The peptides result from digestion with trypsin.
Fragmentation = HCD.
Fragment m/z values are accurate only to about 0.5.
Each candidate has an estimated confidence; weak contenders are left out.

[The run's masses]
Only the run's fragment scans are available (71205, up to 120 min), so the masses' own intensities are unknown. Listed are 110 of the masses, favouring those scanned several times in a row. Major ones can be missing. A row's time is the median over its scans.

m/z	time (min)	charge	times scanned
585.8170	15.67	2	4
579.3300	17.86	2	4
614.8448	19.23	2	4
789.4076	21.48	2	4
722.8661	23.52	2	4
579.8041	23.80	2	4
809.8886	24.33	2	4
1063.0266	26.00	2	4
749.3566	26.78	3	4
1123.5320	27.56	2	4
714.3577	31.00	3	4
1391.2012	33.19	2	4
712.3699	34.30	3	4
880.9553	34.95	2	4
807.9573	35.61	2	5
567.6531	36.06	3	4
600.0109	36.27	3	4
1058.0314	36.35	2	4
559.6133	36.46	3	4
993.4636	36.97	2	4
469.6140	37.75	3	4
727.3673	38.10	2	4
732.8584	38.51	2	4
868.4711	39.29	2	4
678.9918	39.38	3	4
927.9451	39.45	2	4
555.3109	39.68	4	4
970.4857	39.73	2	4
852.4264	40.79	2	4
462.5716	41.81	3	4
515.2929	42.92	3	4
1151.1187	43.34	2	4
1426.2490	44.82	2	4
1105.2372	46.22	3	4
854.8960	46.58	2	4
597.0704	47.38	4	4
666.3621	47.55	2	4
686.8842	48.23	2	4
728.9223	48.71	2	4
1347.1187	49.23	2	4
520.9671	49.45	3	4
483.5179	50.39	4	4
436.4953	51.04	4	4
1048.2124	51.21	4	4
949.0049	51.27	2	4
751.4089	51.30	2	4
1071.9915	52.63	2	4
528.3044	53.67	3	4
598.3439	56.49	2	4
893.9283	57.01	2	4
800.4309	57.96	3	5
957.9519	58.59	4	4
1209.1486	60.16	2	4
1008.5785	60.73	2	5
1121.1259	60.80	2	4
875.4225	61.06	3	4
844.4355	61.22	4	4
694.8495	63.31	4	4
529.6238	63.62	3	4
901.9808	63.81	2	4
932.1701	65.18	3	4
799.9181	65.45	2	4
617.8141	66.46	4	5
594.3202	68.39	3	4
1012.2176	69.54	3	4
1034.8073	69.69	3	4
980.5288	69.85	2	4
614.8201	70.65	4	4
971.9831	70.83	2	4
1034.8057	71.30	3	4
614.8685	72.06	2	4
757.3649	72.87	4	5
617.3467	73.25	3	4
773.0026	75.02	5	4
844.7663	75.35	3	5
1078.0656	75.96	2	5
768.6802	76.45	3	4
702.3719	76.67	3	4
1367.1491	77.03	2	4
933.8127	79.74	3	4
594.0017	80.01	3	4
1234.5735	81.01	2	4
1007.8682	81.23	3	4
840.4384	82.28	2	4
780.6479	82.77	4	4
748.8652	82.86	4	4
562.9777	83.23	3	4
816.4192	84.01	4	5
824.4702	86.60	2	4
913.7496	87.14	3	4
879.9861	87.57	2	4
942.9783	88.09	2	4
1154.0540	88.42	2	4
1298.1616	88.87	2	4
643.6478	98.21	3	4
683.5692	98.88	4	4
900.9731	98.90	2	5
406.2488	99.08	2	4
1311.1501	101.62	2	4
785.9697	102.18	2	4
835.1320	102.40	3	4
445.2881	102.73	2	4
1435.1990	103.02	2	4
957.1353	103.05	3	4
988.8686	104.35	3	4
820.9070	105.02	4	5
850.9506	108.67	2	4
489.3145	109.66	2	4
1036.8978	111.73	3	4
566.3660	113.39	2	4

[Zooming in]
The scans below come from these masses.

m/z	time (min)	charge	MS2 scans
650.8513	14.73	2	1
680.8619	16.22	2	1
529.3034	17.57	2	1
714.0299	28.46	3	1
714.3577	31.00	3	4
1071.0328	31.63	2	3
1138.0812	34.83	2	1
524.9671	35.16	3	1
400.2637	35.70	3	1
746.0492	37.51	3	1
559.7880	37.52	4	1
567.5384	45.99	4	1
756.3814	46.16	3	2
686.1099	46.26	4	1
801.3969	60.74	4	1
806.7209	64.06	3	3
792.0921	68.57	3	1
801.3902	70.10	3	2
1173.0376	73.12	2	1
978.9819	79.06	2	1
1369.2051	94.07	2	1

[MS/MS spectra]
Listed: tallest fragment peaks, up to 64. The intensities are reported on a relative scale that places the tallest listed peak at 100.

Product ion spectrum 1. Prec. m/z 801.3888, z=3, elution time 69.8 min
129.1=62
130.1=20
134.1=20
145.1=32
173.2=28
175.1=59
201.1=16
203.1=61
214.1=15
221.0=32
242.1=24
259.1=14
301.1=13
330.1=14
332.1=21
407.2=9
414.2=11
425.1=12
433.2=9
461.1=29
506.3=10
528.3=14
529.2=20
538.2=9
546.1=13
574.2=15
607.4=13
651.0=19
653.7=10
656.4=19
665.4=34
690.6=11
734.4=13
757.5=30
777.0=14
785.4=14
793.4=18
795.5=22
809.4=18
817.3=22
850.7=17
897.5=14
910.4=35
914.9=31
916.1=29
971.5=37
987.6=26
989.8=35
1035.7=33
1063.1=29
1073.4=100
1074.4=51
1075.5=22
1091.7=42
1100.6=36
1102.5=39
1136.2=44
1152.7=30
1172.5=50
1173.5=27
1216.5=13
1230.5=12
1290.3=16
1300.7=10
Labelled peaks:
134.1  y1
175.1  a2
203.1  b2
221.0  y2
425.1  y4
538.2  y5
651.0  y11++
665.4  b12++
795.5  precursor-H2O+++
809.4  y7
910.4  y8
989.8  b17++
1063.1  b18++
1073.4  y9
1074.4  y9 iso1
1091.7  b19++
1100.6  y19++
1102.5  b10
1136.2  y20++
1172.5  y10
1173.5  y10 iso1
1230.5  b11
1300.7  y11
Interpretation: MASELLDVQDKVYTRDLFGSD
How sure: 98%
Could also be: none close

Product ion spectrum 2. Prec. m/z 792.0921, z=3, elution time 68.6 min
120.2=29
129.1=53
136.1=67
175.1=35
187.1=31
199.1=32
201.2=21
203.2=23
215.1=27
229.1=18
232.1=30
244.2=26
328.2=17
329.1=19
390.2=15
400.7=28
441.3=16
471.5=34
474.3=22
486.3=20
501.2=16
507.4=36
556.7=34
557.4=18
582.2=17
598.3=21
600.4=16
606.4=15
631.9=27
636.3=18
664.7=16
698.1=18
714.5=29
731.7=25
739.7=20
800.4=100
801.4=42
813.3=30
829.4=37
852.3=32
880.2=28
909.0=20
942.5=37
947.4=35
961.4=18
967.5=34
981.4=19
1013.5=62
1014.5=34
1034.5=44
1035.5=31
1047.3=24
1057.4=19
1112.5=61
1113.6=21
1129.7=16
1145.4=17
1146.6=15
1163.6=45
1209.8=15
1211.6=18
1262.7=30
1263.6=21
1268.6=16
Labelled peaks:
120.2  imm. F
175.1  y1
215.1  y2-NH3
232.1  y2
400.7  y7++
474.3  y4 or y8++
507.4  b9++
556.7  b10++
582.2  y10++
606.4  b11++
631.9  y11++
714.5  b13++
800.4  y7
801.4  y7 iso1
829.4  b7
942.5  b8
947.4  y8
1013.5  b9
1014.5  b9 iso1
1034.5  y9
1035.5  y9 iso1
1112.5  b10
1113.6  b10 iso1
1163.6  y10
1211.6  b11
1262.7  y11
1263.6  y11 iso1
Interpretation: VKDDLQ[Deamidated]ELAVVESFPTKIEGR
How sure: 85%
Could also be: none close

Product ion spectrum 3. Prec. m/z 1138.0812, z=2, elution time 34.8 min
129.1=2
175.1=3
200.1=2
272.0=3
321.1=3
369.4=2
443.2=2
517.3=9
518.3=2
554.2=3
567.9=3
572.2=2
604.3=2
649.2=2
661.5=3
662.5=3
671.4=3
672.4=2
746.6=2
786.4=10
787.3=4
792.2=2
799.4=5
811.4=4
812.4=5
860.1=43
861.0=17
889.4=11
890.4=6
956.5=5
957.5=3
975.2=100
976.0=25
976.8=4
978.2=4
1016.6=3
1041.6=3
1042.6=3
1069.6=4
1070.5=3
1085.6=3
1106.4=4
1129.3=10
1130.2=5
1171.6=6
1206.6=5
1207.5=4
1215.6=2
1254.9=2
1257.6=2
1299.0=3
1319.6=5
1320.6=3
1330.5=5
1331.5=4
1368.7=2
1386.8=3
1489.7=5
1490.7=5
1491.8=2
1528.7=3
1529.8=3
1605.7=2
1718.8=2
Labelled peaks: nothing assigned
Interpretation: no reliable match

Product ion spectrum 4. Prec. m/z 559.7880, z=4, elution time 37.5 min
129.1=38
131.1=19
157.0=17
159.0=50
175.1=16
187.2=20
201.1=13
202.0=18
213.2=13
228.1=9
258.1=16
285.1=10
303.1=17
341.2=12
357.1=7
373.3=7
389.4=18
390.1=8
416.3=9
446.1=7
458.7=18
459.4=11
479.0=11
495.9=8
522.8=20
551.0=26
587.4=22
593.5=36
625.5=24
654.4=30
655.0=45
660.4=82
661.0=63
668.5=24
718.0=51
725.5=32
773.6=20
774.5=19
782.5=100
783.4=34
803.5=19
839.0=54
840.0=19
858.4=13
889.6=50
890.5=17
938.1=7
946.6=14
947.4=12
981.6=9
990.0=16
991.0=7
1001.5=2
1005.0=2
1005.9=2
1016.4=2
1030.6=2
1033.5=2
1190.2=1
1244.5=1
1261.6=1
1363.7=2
Labelled peaks:
131.1  a2
157.0  y1-H2O
159.0  b2
175.1  y1
258.1  b3
285.1  y2-H2O
303.1  y2
416.3  y3
458.7  y8++ or b9++
479.0  y12+++
522.8  y9++
587.4  y10-H2O++ or y15-H2O+++
593.5  y15+++
661.0  y11++ or b12++
718.0  y12++
773.6  y13-H2O++
782.5  y13++
839.0  y14++
889.6  y15++
946.6  y16++
990.0  y17++
Interpretation: TGVSNTLENEFKGRASELQR
How sure: 99%
Could also be: none close

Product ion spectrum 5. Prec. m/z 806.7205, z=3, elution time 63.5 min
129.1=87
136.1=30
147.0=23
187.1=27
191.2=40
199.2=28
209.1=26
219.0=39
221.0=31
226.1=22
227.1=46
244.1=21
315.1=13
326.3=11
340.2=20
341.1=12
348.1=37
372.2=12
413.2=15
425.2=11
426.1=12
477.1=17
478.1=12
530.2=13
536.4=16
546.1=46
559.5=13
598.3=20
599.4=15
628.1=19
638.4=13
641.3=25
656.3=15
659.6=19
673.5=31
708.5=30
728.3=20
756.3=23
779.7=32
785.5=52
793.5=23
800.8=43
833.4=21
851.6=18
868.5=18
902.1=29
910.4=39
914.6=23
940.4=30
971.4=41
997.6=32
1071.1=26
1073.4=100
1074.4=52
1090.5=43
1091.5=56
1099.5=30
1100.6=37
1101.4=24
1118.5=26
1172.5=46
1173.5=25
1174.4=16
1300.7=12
Compared with scan 1, the neutral mass is about 16.00 Da heavier. Shared peaks include scan 1's y2, y4, y8, y9, y10, y11 and y19++. Moved by the same mass, divided by the ion's charge: scan 1's b2 to 219.0, b10 to 1118.5, b12++ to 673.5, b17++ to 997.6, b18++ to 1071.1.
Labelled peaks:
136.1  imm. Y
191.2  a2
219.0  b2
221.0  y2
425.2  y4
530.2  b5-H2O
673.5  b12++
708.5  y12++
800.8  precursor-H2O+++
910.4  y8
997.6  b17++
1071.1  b18++
1073.4  y9
1074.4  y9 iso1
1090.5  b19-H2O++
1099.5  b19++
1100.6  y19++
1118.5  b10
1172.5  y10
1173.5  y10 iso1
1300.7  y11
Interpretation: M[Oxidation]ASELLDVQDKVYTRDLFGSD
How sure: 90%
Could also be: none close

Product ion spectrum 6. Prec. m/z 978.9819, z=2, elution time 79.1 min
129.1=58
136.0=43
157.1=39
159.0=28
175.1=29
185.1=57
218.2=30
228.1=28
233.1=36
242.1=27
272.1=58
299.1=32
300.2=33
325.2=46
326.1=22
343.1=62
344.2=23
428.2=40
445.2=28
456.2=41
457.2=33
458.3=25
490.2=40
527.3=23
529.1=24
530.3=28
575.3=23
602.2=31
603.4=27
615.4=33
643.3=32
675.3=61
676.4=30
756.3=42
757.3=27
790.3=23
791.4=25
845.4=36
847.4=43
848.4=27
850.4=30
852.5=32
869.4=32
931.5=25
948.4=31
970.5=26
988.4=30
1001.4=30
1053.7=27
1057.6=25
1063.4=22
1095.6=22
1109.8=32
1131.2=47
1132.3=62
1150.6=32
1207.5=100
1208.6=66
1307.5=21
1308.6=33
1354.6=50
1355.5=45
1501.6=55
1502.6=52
Labelled peaks:
129.1  y1-H2O
157.1  a2
185.1  b2
218.2  y2
325.2  b4-H2O
343.1  b4
428.2  a5 or y4-NH3
445.2  y4
456.2  b5
575.3  a6
675.3  y6
676.4  y6 iso1
790.3  y7
847.4  y8
848.4  y8 iso1
931.5  y9-NH3
948.4  y9
1063.4  y10
1150.6  y11
1207.5  y12
1208.6  y12 iso1
1354.6  y13
1355.5  y13 iso1
1501.6  y14
1502.6  y14 iso1
Interpretation: AITGIFFGSDTGN[Deamidated]TENIAK
How sure: 70%
Could also be: AITGIFFGSDTGNTEN[Deamidated]IAK [15%]
These differ only in where the modification sits.

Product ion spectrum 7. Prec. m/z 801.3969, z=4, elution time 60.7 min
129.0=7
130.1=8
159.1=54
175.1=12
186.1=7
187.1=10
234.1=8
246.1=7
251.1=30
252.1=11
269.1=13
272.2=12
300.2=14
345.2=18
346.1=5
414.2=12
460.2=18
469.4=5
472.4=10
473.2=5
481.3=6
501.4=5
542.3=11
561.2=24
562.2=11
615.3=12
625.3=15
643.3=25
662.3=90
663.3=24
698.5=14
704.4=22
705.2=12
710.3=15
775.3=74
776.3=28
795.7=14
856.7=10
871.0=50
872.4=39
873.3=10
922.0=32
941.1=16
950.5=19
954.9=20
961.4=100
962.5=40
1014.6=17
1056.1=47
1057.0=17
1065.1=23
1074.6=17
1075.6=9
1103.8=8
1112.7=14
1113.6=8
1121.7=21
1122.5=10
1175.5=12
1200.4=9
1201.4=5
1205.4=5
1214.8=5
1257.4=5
Labelled peaks:
159.1  imm. W
175.1  y1
246.1  y2
251.1  b2
345.2  y3
414.2  b3
460.2  y4
481.3  y8++
542.3  b4
561.2  y5
562.2  y5 iso1
615.3  a5 or b16+++
625.3  b5-H2O
643.3  b5
662.3  y6
663.3  y6 iso1
710.3  b19+++
775.3  y7
776.3  y7 iso1
872.4  b15++
922.0  b16++
950.5  b17++
961.4  y8
962.5  y8 iso1
1014.6  b18++
1056.1  b19-H2O++
1065.1  b19++
1074.6  y9
1075.6  y9 iso1
1121.7  b20++
1175.5  y10
1214.8  b21++
Interpretation: LHYQTPN[Deamidated]KSEQEGTEVGQTLWLTTDVAR
How sure: 60%
Could also be: LHYQTPNKSEQ[Deamidated]EGTEVGQTLWLTTDVAR [30%]
These differ only in where the modification sits.

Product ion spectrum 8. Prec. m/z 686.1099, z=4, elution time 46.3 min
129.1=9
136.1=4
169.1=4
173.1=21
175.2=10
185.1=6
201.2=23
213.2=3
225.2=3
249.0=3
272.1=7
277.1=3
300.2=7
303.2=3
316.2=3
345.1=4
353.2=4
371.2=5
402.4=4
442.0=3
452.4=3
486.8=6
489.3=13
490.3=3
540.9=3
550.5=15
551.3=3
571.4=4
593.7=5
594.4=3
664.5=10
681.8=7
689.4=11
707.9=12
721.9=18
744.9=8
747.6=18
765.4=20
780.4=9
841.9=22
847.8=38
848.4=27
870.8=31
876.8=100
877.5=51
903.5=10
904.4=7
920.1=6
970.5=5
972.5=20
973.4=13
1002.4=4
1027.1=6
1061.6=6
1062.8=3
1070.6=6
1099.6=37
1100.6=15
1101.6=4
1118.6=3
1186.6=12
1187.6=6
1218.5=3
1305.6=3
Labelled peaks:
173.1  a2
175.2  y1
201.2  b2
303.2  y2
316.2  b3
402.4  y3
452.4  y8++
489.3  y4
490.3  y4 iso1
550.5  y10++
681.8  precursor-H2O++++
689.4  y6
747.6  y20+++
847.8  y23+++
870.8  b16++
876.8  y24+++
903.5  y8
904.4  y8 iso1
920.1  b17++
1002.4  y9
1027.1  b19++
1061.6  b20-H2O++
1070.6  b20++
1099.6  y10
1100.6  y10 iso1
1186.6  y11
1187.6  y11 iso1
Interpretation: ISN[Deamidated]GEGVERVFQTHSPVVDSISVKR
How sure: 95%
Could also be: none close

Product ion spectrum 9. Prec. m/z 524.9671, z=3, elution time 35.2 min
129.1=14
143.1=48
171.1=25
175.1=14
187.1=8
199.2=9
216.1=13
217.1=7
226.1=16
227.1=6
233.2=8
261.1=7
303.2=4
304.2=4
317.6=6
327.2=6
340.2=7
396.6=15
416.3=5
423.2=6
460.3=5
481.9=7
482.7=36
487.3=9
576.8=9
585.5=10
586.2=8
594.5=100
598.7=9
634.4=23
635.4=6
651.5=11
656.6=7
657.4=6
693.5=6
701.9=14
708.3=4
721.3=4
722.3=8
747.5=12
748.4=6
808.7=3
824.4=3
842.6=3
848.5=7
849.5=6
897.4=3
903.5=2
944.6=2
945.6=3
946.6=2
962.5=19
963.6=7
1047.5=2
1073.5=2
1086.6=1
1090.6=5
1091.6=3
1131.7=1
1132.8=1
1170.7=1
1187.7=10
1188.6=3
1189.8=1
Labelled peaks:
143.1  a2
171.1  b2
175.1  y1
303.2  y2
317.6  y5++
396.6  y10+++
416.3  y3
481.9  y8++
487.3  y4
585.5  y10-H2O++
594.5  y10++
634.4  y5
635.4  y5 iso1
651.5  y11++
701.9  y12++
708.3  b7-NH3
747.5  y6
748.4  y6 iso1
848.5  y7
962.5  y8
963.6  y8 iso1
1086.6  b10
1090.6  y9
1091.6  y9 iso1
1187.7  y10
1188.6  y10 iso1
Interpretation: AVTNPQNTLFAIKR
How sure: 99%
Could also be: none close

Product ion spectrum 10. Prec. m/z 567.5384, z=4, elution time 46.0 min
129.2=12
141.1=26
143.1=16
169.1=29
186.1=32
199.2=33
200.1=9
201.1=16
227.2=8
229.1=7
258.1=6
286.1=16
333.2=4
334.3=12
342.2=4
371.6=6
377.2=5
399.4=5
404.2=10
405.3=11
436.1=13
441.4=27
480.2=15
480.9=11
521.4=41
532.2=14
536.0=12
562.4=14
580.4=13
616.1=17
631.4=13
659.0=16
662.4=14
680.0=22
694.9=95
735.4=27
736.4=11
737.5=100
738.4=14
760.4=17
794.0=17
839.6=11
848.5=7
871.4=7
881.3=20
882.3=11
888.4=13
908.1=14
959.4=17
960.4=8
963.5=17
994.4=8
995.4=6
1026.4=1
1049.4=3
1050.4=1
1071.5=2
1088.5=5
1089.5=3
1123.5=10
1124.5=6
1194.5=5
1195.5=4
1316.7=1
Labelled peaks:
169.1  b2-NH3
186.1  b2
227.2  b5++
258.1  y2-H2O
333.2  y3
404.2  y4
480.2  y9++
532.2  y5
631.4  y6
659.0  y12++
662.4  y18+++
694.9  y19+++
737.5  b7
738.4  b7 iso1
760.4  y7
839.6  y15++
871.4  y8-NH3
888.4  y8
908.1  y16++
959.4  y9
960.4  y9 iso1
1049.4  b10-NH3
1050.4  b10-NH3 iso1
1071.5  y10-NH3
1088.5  y10
1316.7  y12
Interpretation: ANPGIHFDVDLEAQEVKAGEK
How sure: 99%
Could also be: none close

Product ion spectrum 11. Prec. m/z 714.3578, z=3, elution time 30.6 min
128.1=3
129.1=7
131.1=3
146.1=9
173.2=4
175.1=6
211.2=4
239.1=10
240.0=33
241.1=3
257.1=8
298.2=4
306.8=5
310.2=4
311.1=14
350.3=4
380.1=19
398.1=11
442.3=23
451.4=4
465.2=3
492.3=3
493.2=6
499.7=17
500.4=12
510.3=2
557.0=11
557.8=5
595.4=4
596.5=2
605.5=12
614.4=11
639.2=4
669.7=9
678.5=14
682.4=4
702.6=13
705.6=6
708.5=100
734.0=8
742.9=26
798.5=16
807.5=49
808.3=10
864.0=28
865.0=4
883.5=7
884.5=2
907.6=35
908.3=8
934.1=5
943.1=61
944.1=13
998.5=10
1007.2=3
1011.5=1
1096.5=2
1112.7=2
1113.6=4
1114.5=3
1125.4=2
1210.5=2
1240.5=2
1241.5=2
Labelled peaks:
175.1  y1
239.1  b2-H2O
240.0  b2-NH3
257.1  b2
306.8  y5++
310.2  b3-H2O
311.1  b3-NH3
350.3  y6++
398.1  b4-NH3
442.3  y8++
499.7  y9++
510.3  b5-H2O
595.4  y5-NH3
605.5  y16+++ or y11-H2O++
614.4  y11++
639.2  b6-H2O
678.5  y12++
682.4  y6-NH3
708.5  precursor-H2O+++
734.0  y13-H2O++
742.9  y13++
798.5  y14-H2O++
807.5  y14++
864.0  y15++
883.5  y8
884.5  y8 iso1
907.6  y16++
934.1  y17-H2O++
943.1  y17++
998.5  y9
1007.2  y18++
1113.6  y10
1114.5  y10 iso1
1240.5  b11-H2O
Interpretation: QQASLEEQNN[Deamidated]DALSPAIRR
How sure: 75%
Could also be: QQASLEEQN[Deamidated]NDALSPAIRR [15%]
These differ only in where the modification sits.

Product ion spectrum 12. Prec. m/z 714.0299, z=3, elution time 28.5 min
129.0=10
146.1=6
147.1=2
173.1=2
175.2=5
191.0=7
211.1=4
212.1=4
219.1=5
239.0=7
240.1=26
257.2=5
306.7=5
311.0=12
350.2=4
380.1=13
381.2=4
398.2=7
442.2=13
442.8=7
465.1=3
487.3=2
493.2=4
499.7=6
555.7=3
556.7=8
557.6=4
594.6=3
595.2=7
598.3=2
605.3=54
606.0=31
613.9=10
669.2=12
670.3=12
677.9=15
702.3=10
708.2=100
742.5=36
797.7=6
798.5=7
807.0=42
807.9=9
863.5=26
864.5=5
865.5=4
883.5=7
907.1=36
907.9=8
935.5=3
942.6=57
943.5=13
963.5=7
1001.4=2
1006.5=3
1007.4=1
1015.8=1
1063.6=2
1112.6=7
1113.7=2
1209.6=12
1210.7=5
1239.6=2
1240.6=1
Labelled peaks:
129.0  b2++
175.2  y1
239.0  b2-H2O
240.1  b2-NH3
257.2  b2
306.7  y5++
311.0  b3-NH3
350.2  y6++
398.2  b4-NH3
442.2  y8++
499.7  y9++
605.3  y16+++
613.9  y11++
669.2  y12-H2O++ or y12-NH3++
677.9  y12++
708.2  precursor-H2O+++
742.5  y13++
807.0  y14++
863.5  y15++
883.5  y8
907.1  y16++
942.6  y17++
1006.5  y18++
1112.6  y10
1113.7  y10 iso1
1209.6  y11-NH3
1210.7  y11-NH3 iso1
1239.6  b11-H2O
Interpretation: QQASLEEQNNDALSPAIRR
How sure: 99%
Could also be: none close

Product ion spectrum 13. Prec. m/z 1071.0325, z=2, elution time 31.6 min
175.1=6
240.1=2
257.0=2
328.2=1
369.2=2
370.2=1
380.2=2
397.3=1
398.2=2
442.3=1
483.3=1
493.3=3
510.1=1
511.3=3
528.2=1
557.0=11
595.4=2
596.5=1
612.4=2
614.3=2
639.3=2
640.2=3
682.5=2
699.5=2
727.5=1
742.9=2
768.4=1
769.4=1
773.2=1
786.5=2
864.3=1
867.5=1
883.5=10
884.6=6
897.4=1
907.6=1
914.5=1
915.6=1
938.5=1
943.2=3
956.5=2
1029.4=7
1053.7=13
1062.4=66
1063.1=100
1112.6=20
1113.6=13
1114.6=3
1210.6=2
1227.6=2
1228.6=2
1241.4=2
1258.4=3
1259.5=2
Relative to scan 12, the neutral mass is about 0.98 Da heavier. Shared peaks include scan 12's y1, y8 and y10.
Labelled peaks:
175.1  y1
398.2  b4-NH3
511.3  b5-NH3
557.0  y10++
612.4  y5
640.2  b6-NH3
682.5  y6-NH3
699.5  y6
883.5  y8
884.6  y8 iso1
943.2  y17++
1029.4  b9
1062.4  precursor-H2O++
1112.6  y10
1113.6  y10 iso1
1210.6  y11-NH3
1258.4  b11
1259.5  b11 iso1
Interpretation: QQASLEEQN[Deamidated]NDALSPAIRR
How sure: 98%
Could also be: none close

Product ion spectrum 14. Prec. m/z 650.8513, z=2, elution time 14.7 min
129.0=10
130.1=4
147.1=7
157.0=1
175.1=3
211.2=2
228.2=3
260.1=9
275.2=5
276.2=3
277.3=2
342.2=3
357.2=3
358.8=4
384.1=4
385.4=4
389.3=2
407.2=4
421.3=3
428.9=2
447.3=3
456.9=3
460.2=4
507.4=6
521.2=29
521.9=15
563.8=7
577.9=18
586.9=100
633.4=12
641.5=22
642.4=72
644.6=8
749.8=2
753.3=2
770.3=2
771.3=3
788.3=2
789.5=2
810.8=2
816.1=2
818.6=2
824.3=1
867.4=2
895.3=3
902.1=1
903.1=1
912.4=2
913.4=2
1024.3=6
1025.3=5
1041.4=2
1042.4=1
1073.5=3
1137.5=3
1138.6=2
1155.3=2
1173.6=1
Labelled peaks:
129.0  y1-H2O
147.1  y1
211.2  b2-NH3
228.2  b2
260.1  y2
384.1  b3
389.3  y3
460.2  y4
521.2  b9++
577.9  b10++
753.3  b6-NH3
771.3  y7-NH3
788.3  y7
895.3  b8-NH3
912.4  b8
913.4  b8 iso1
1041.4  b9
1042.4  b9 iso1
1073.5  y9
1137.5  b10-NH3
1138.6  b10-NH3 iso1
Interpretation: ARREQEAAELK
How sure: 99%
Could also be: none close

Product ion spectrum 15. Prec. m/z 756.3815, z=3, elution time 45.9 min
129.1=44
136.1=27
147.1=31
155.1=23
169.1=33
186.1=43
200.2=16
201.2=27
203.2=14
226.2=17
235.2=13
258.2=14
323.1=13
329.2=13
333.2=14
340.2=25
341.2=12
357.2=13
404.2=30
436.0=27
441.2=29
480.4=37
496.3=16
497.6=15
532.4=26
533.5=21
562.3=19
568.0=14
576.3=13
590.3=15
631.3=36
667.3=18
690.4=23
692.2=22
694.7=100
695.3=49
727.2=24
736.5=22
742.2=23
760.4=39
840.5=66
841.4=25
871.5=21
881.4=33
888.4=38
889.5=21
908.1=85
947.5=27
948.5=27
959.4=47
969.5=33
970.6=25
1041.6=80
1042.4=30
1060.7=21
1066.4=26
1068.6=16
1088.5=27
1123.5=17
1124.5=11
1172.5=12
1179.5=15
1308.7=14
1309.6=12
The same neutral mass as scan 10, in a different charge state and at about the same time. Shared peaks include that scan's y6, y7, y8, y9, y9++, y10, y16++ and y19+++.
Labelled peaks:
129.1  y1-H2O
147.1  y1
186.1  b2
323.1  b4-NH3
333.2  y3
340.2  b4
404.2  y4
480.4  y9++
532.4  y5
590.3  b6 or b11++
631.3  y6
690.4  b13++
694.7  y19+++
760.4  y7
888.4  y8
889.5  y8 iso1
908.1  y16++
959.4  y9
1041.6  y19++
1066.4  b10
1088.5  y10
1179.5  b11
1308.7  b12
1309.6  b12 iso1
Interpretation: ANPGIHFDVDLEAQEVKAGEK
How sure: 99%
Could also be: none close

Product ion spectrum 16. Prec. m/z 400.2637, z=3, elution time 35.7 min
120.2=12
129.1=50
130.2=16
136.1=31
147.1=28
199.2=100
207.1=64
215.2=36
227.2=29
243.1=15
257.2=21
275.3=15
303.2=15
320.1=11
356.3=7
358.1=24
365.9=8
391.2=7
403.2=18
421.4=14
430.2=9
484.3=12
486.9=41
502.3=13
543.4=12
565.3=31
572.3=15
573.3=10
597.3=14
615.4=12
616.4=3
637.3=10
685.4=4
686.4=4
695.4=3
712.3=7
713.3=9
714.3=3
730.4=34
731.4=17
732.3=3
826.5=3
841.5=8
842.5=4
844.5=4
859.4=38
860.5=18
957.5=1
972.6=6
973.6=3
Labelled peaks:
129.1  y1-H2O
147.1  y1
199.2  a2
227.2  b2
257.2  y2-H2O
275.3  y2
365.9  y6++
403.2  y3
421.4  y7-H2O++
430.2  y7++
484.3  y4-H2O
486.9  y8++
502.3  y4
543.4  y9++
615.4  y5
616.4  y5 iso1
730.4  y6
731.4  y6 iso1
841.5  y7-H2O
859.4  y7
860.5  y7 iso1
972.6  y8
973.6  y8 iso1
Interpretation: LLLEDLVKKK
How sure: 99%
Could also be: none close

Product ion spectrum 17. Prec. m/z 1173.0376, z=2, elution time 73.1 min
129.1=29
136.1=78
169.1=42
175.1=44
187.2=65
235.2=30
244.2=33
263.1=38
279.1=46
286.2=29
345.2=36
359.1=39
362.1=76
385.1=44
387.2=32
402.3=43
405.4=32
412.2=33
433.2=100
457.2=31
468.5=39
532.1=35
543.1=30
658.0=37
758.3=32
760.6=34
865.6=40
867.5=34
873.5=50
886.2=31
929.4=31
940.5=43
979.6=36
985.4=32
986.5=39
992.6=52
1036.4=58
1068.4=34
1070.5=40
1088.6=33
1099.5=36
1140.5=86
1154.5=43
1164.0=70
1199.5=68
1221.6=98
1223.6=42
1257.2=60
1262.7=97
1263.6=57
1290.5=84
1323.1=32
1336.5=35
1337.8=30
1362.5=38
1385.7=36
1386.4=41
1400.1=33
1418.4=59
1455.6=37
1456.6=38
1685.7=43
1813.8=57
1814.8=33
Labelled peaks:
136.1  imm. Y
175.1  y1
235.2  a2
263.1  b2
286.2  y2-NH3
362.1  b3
402.3  y3
433.2  b4
532.1  b5
758.3  y6
873.5  y7
992.6  y18++
1036.4  y8
1099.5  y20++
1164.0  precursor-H2O++
1221.6  y10
1455.6  y12
1456.6  y12 iso1
1685.7  y14
1813.8  y16
1814.8  y16 iso1
Interpretation: FDVAVGAN[Deamidated]DAYGQYDENLVQR
How sure: 75%
Could also be: FDVAVGANDAYGQ[Deamidated]YDENLVQR [10%]
These differ only in where the modification sits.

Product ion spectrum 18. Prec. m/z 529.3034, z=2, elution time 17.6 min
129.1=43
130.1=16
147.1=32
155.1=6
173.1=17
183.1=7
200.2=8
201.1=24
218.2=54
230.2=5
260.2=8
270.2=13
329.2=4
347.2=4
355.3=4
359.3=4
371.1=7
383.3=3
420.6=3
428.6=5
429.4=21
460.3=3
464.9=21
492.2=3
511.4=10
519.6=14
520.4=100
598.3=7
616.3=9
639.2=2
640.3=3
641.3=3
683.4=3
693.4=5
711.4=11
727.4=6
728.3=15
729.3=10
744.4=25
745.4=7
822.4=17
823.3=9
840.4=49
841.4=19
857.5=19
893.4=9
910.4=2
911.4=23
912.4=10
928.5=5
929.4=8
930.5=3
Labelled peaks:
129.1  y1-H2O
147.1  y1
173.1  a2
183.1  b2-H2O
200.2  y2-H2O
201.1  b2 or y2-NH3
218.2  y2
329.2  y3-H2O
347.2  y3
429.4  y7++
460.3  y4
464.9  y8++
520.4  precursor-H2O++
598.3  b5
616.3  y5
683.4  a6
693.4  b6-H2O
711.4  b6
727.4  y6-NH3
744.4  y6
745.4  y6 iso1
822.4  b7-H2O
840.4  b7
841.4  b7 iso1
857.5  y7
893.4  b8-H2O
910.4  y8-H2O
911.4  b8
912.4  b8 iso1
928.5  y8
Interpretation: EAIQRLEAK
How sure: 99%
Could also be: none close

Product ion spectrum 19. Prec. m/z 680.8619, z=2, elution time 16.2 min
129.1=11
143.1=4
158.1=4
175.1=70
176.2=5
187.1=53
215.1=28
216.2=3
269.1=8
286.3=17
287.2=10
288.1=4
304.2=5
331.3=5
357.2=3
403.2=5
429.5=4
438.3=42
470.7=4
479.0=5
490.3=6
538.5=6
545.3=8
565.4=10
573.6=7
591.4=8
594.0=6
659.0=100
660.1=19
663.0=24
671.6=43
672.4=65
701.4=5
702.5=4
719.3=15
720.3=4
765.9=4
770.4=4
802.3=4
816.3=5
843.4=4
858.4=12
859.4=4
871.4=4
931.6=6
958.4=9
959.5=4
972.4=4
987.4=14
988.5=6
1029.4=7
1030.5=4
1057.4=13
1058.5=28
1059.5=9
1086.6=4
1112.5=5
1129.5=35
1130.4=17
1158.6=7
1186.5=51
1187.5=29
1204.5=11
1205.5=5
Labelled peaks:
158.1  y1-NH3
175.1  y1
187.1  a2
215.1  b2
269.1  b3-NH3
286.3  b3
304.2  y2
357.2  b4
403.2  y3
438.3  y7++
490.3  y4
591.4  y5
671.6  precursor-H2O++
701.4  y6-H2O
719.3  y6
720.3  y6 iso1
770.4  b7
843.4  a8
858.4  y7-NH3
859.4  y7-NH3 iso1
871.4  b8
958.4  b9
959.5  b9 iso1
987.4  y8-NH3
988.5  y8-NH3 iso1
1057.4  b10
1058.5  y9-NH3
1059.5  y9-NH3 iso1
1158.6  a11
1186.5  b11
1187.5  b11 iso1
Interpretation: TLAAERQTSVER
How sure: 99%
Could also be: none close

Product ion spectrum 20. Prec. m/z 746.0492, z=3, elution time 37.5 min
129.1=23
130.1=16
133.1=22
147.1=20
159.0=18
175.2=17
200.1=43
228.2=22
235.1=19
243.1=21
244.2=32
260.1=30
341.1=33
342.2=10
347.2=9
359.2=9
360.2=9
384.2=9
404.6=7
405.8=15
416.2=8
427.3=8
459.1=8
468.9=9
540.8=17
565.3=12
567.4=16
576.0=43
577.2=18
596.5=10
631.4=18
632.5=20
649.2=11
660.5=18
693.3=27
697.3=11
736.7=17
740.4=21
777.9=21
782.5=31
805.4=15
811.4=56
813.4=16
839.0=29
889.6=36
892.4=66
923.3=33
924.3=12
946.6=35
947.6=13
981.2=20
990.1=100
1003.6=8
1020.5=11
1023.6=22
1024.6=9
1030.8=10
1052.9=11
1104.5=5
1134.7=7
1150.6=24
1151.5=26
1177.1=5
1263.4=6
Same neutral mass as scan 4, at another charge and at about the same time. Shared peaks include that scan's b2, y1, y3, y13++, y14++, y15++, y16++ and y17++.
Labelled peaks:
159.0  b2
175.2  y1
416.2  y3
459.1  b5 or y8++
596.5  y10++
632.5  y5
740.4  precursor-H2O+++
782.5  y13++
839.0  y14++
889.6  y15++
946.6  y16++
981.2  y17-H2O++
990.1  y17++
Interpretation: TGVSNTLENEFKGRASELQR
How sure: 99%
Could also be: none close

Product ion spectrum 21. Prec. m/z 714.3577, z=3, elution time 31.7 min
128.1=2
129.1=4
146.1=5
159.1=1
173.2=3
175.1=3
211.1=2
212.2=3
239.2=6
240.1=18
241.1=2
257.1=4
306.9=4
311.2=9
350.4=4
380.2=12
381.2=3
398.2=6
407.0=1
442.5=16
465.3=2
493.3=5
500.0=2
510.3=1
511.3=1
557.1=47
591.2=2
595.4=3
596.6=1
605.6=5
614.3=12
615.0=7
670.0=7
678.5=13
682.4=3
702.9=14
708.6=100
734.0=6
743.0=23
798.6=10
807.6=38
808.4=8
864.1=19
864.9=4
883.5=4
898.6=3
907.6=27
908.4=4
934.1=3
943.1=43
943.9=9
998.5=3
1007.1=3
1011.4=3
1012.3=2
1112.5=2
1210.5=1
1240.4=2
Same neutral mass as scan 13, in a different charge state and at about the same time. The peaks in common include that scan's y1, y8, y10, y10++ and y17++.
Labelled peaks:
175.1  y1
239.2  b2-H2O
240.1  b2-NH3
257.1  b2
306.9  y5++
311.2  b3-NH3
350.4  y6++
398.2  b4-NH3
442.5  y8++
500.0  y9++
557.1  y10++
595.4  y5-NH3
596.6  y5-NH3 iso1
614.3  y11++
678.5  y12++
682.4  y6-NH3
708.6  precursor-H2O+++
734.0  y13-H2O++
743.0  y13++
798.6  y14-H2O++
807.6  y14++
864.1  y15++
883.5  y8
898.6  y16-H2O++
907.6  y16++
934.1  y17-H2O++
943.1  y17++
998.5  y9
1007.1  y18++
1011.4  b9-H2O
1012.3  b9-H2O iso1
1112.5  y10
Interpretation: QQASLEEQN[Deamidated]NDALSPAIRR
How sure: 90%
Could also be: QQASLEEQNN[Deamidated]DALSPAIRR [5%]
These differ only in where the modification sits.

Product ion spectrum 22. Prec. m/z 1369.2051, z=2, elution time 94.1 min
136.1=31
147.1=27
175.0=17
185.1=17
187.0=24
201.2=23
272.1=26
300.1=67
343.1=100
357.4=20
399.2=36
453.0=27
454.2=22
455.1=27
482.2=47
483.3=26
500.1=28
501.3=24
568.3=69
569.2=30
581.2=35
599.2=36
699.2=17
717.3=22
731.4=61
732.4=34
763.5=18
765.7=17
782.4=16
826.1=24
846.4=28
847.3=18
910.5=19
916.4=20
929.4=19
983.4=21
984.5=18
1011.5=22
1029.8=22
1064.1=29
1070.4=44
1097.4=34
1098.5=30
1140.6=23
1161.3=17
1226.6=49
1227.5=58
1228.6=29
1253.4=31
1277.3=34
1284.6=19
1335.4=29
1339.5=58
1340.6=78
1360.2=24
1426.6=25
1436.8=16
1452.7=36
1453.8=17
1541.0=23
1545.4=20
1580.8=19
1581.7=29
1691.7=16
Labelled peaks:
136.1  imm. Y
147.1  y1
187.0  b2
272.1  a3
300.1  b3
343.1  y3
399.2  b4
482.2  b5-H2O
500.1  b5
568.3  y5
569.2  y5 iso1
581.2  b6-H2O
599.2  b6
731.4  y6
732.4  y6 iso1
846.4  y7
847.3  y7 iso1
916.4  b9
983.4  y8
1011.5  b10-H2O
1070.4  y18++
1097.4  y9
1140.6  b11-NH3
1161.3  y20-H2O++
1226.6  y10
1339.5  y11
1340.6  y23++
1360.2  precursor-H2O++
1452.7  y12
1453.8  y12 iso1
1580.8  y13
1691.7  y14-NH3
Interpretation: GELVTVSETLQQILENHDYPQPVK
How sure: 99%
Could also be: none close

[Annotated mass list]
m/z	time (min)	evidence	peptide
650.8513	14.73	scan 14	ARREQEAAELK
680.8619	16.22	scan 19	TLAAERQTSVER
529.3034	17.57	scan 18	EAIQRLEAK
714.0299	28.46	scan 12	QQASLEEQNNDALSPAIRR
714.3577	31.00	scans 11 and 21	QQASLEEQN[Deamidated]NDALSPAIRR (site uncertain)
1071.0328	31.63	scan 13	QQASLEEQN[Deamidated]NDALSPAIRR
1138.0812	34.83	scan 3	unassigned
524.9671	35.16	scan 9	AVTNPQNTLFAIKR
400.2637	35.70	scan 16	LLLEDLVKKK
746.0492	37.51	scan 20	TGVSNTLENEFKGRASELQR
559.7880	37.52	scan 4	TGVSNTLENEFKGRASELQR
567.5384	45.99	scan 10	ANPGIHFDVDLEAQEVKAGEK
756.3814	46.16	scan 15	ANPGIHFDVDLEAQEVKAGEK
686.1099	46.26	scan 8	ISN[Deamidated]GEGVERVFQTHSPVVDSISVKR
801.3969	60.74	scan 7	LHYQTPN[Deamidated]KSEQEGTEVGQTLWLTTDVAR (site uncertain)
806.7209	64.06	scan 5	M[Oxidation]ASELLDVQDKVYTRDLFGSD
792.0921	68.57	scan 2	VKDDLQ[Deamidated]ELAVVESFPTKIEGR
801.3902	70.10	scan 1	MASELLDVQDKVYTRDLFGSD
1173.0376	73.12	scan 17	FDVAVGAN[Deamidated]DAYGQYDENLVQR (site uncertain)
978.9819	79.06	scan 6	AITGIFFGSDTGN[Deamidated]TENIAK (site uncertain)
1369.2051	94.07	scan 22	GELVTVSETLQQILENHDYPQPVK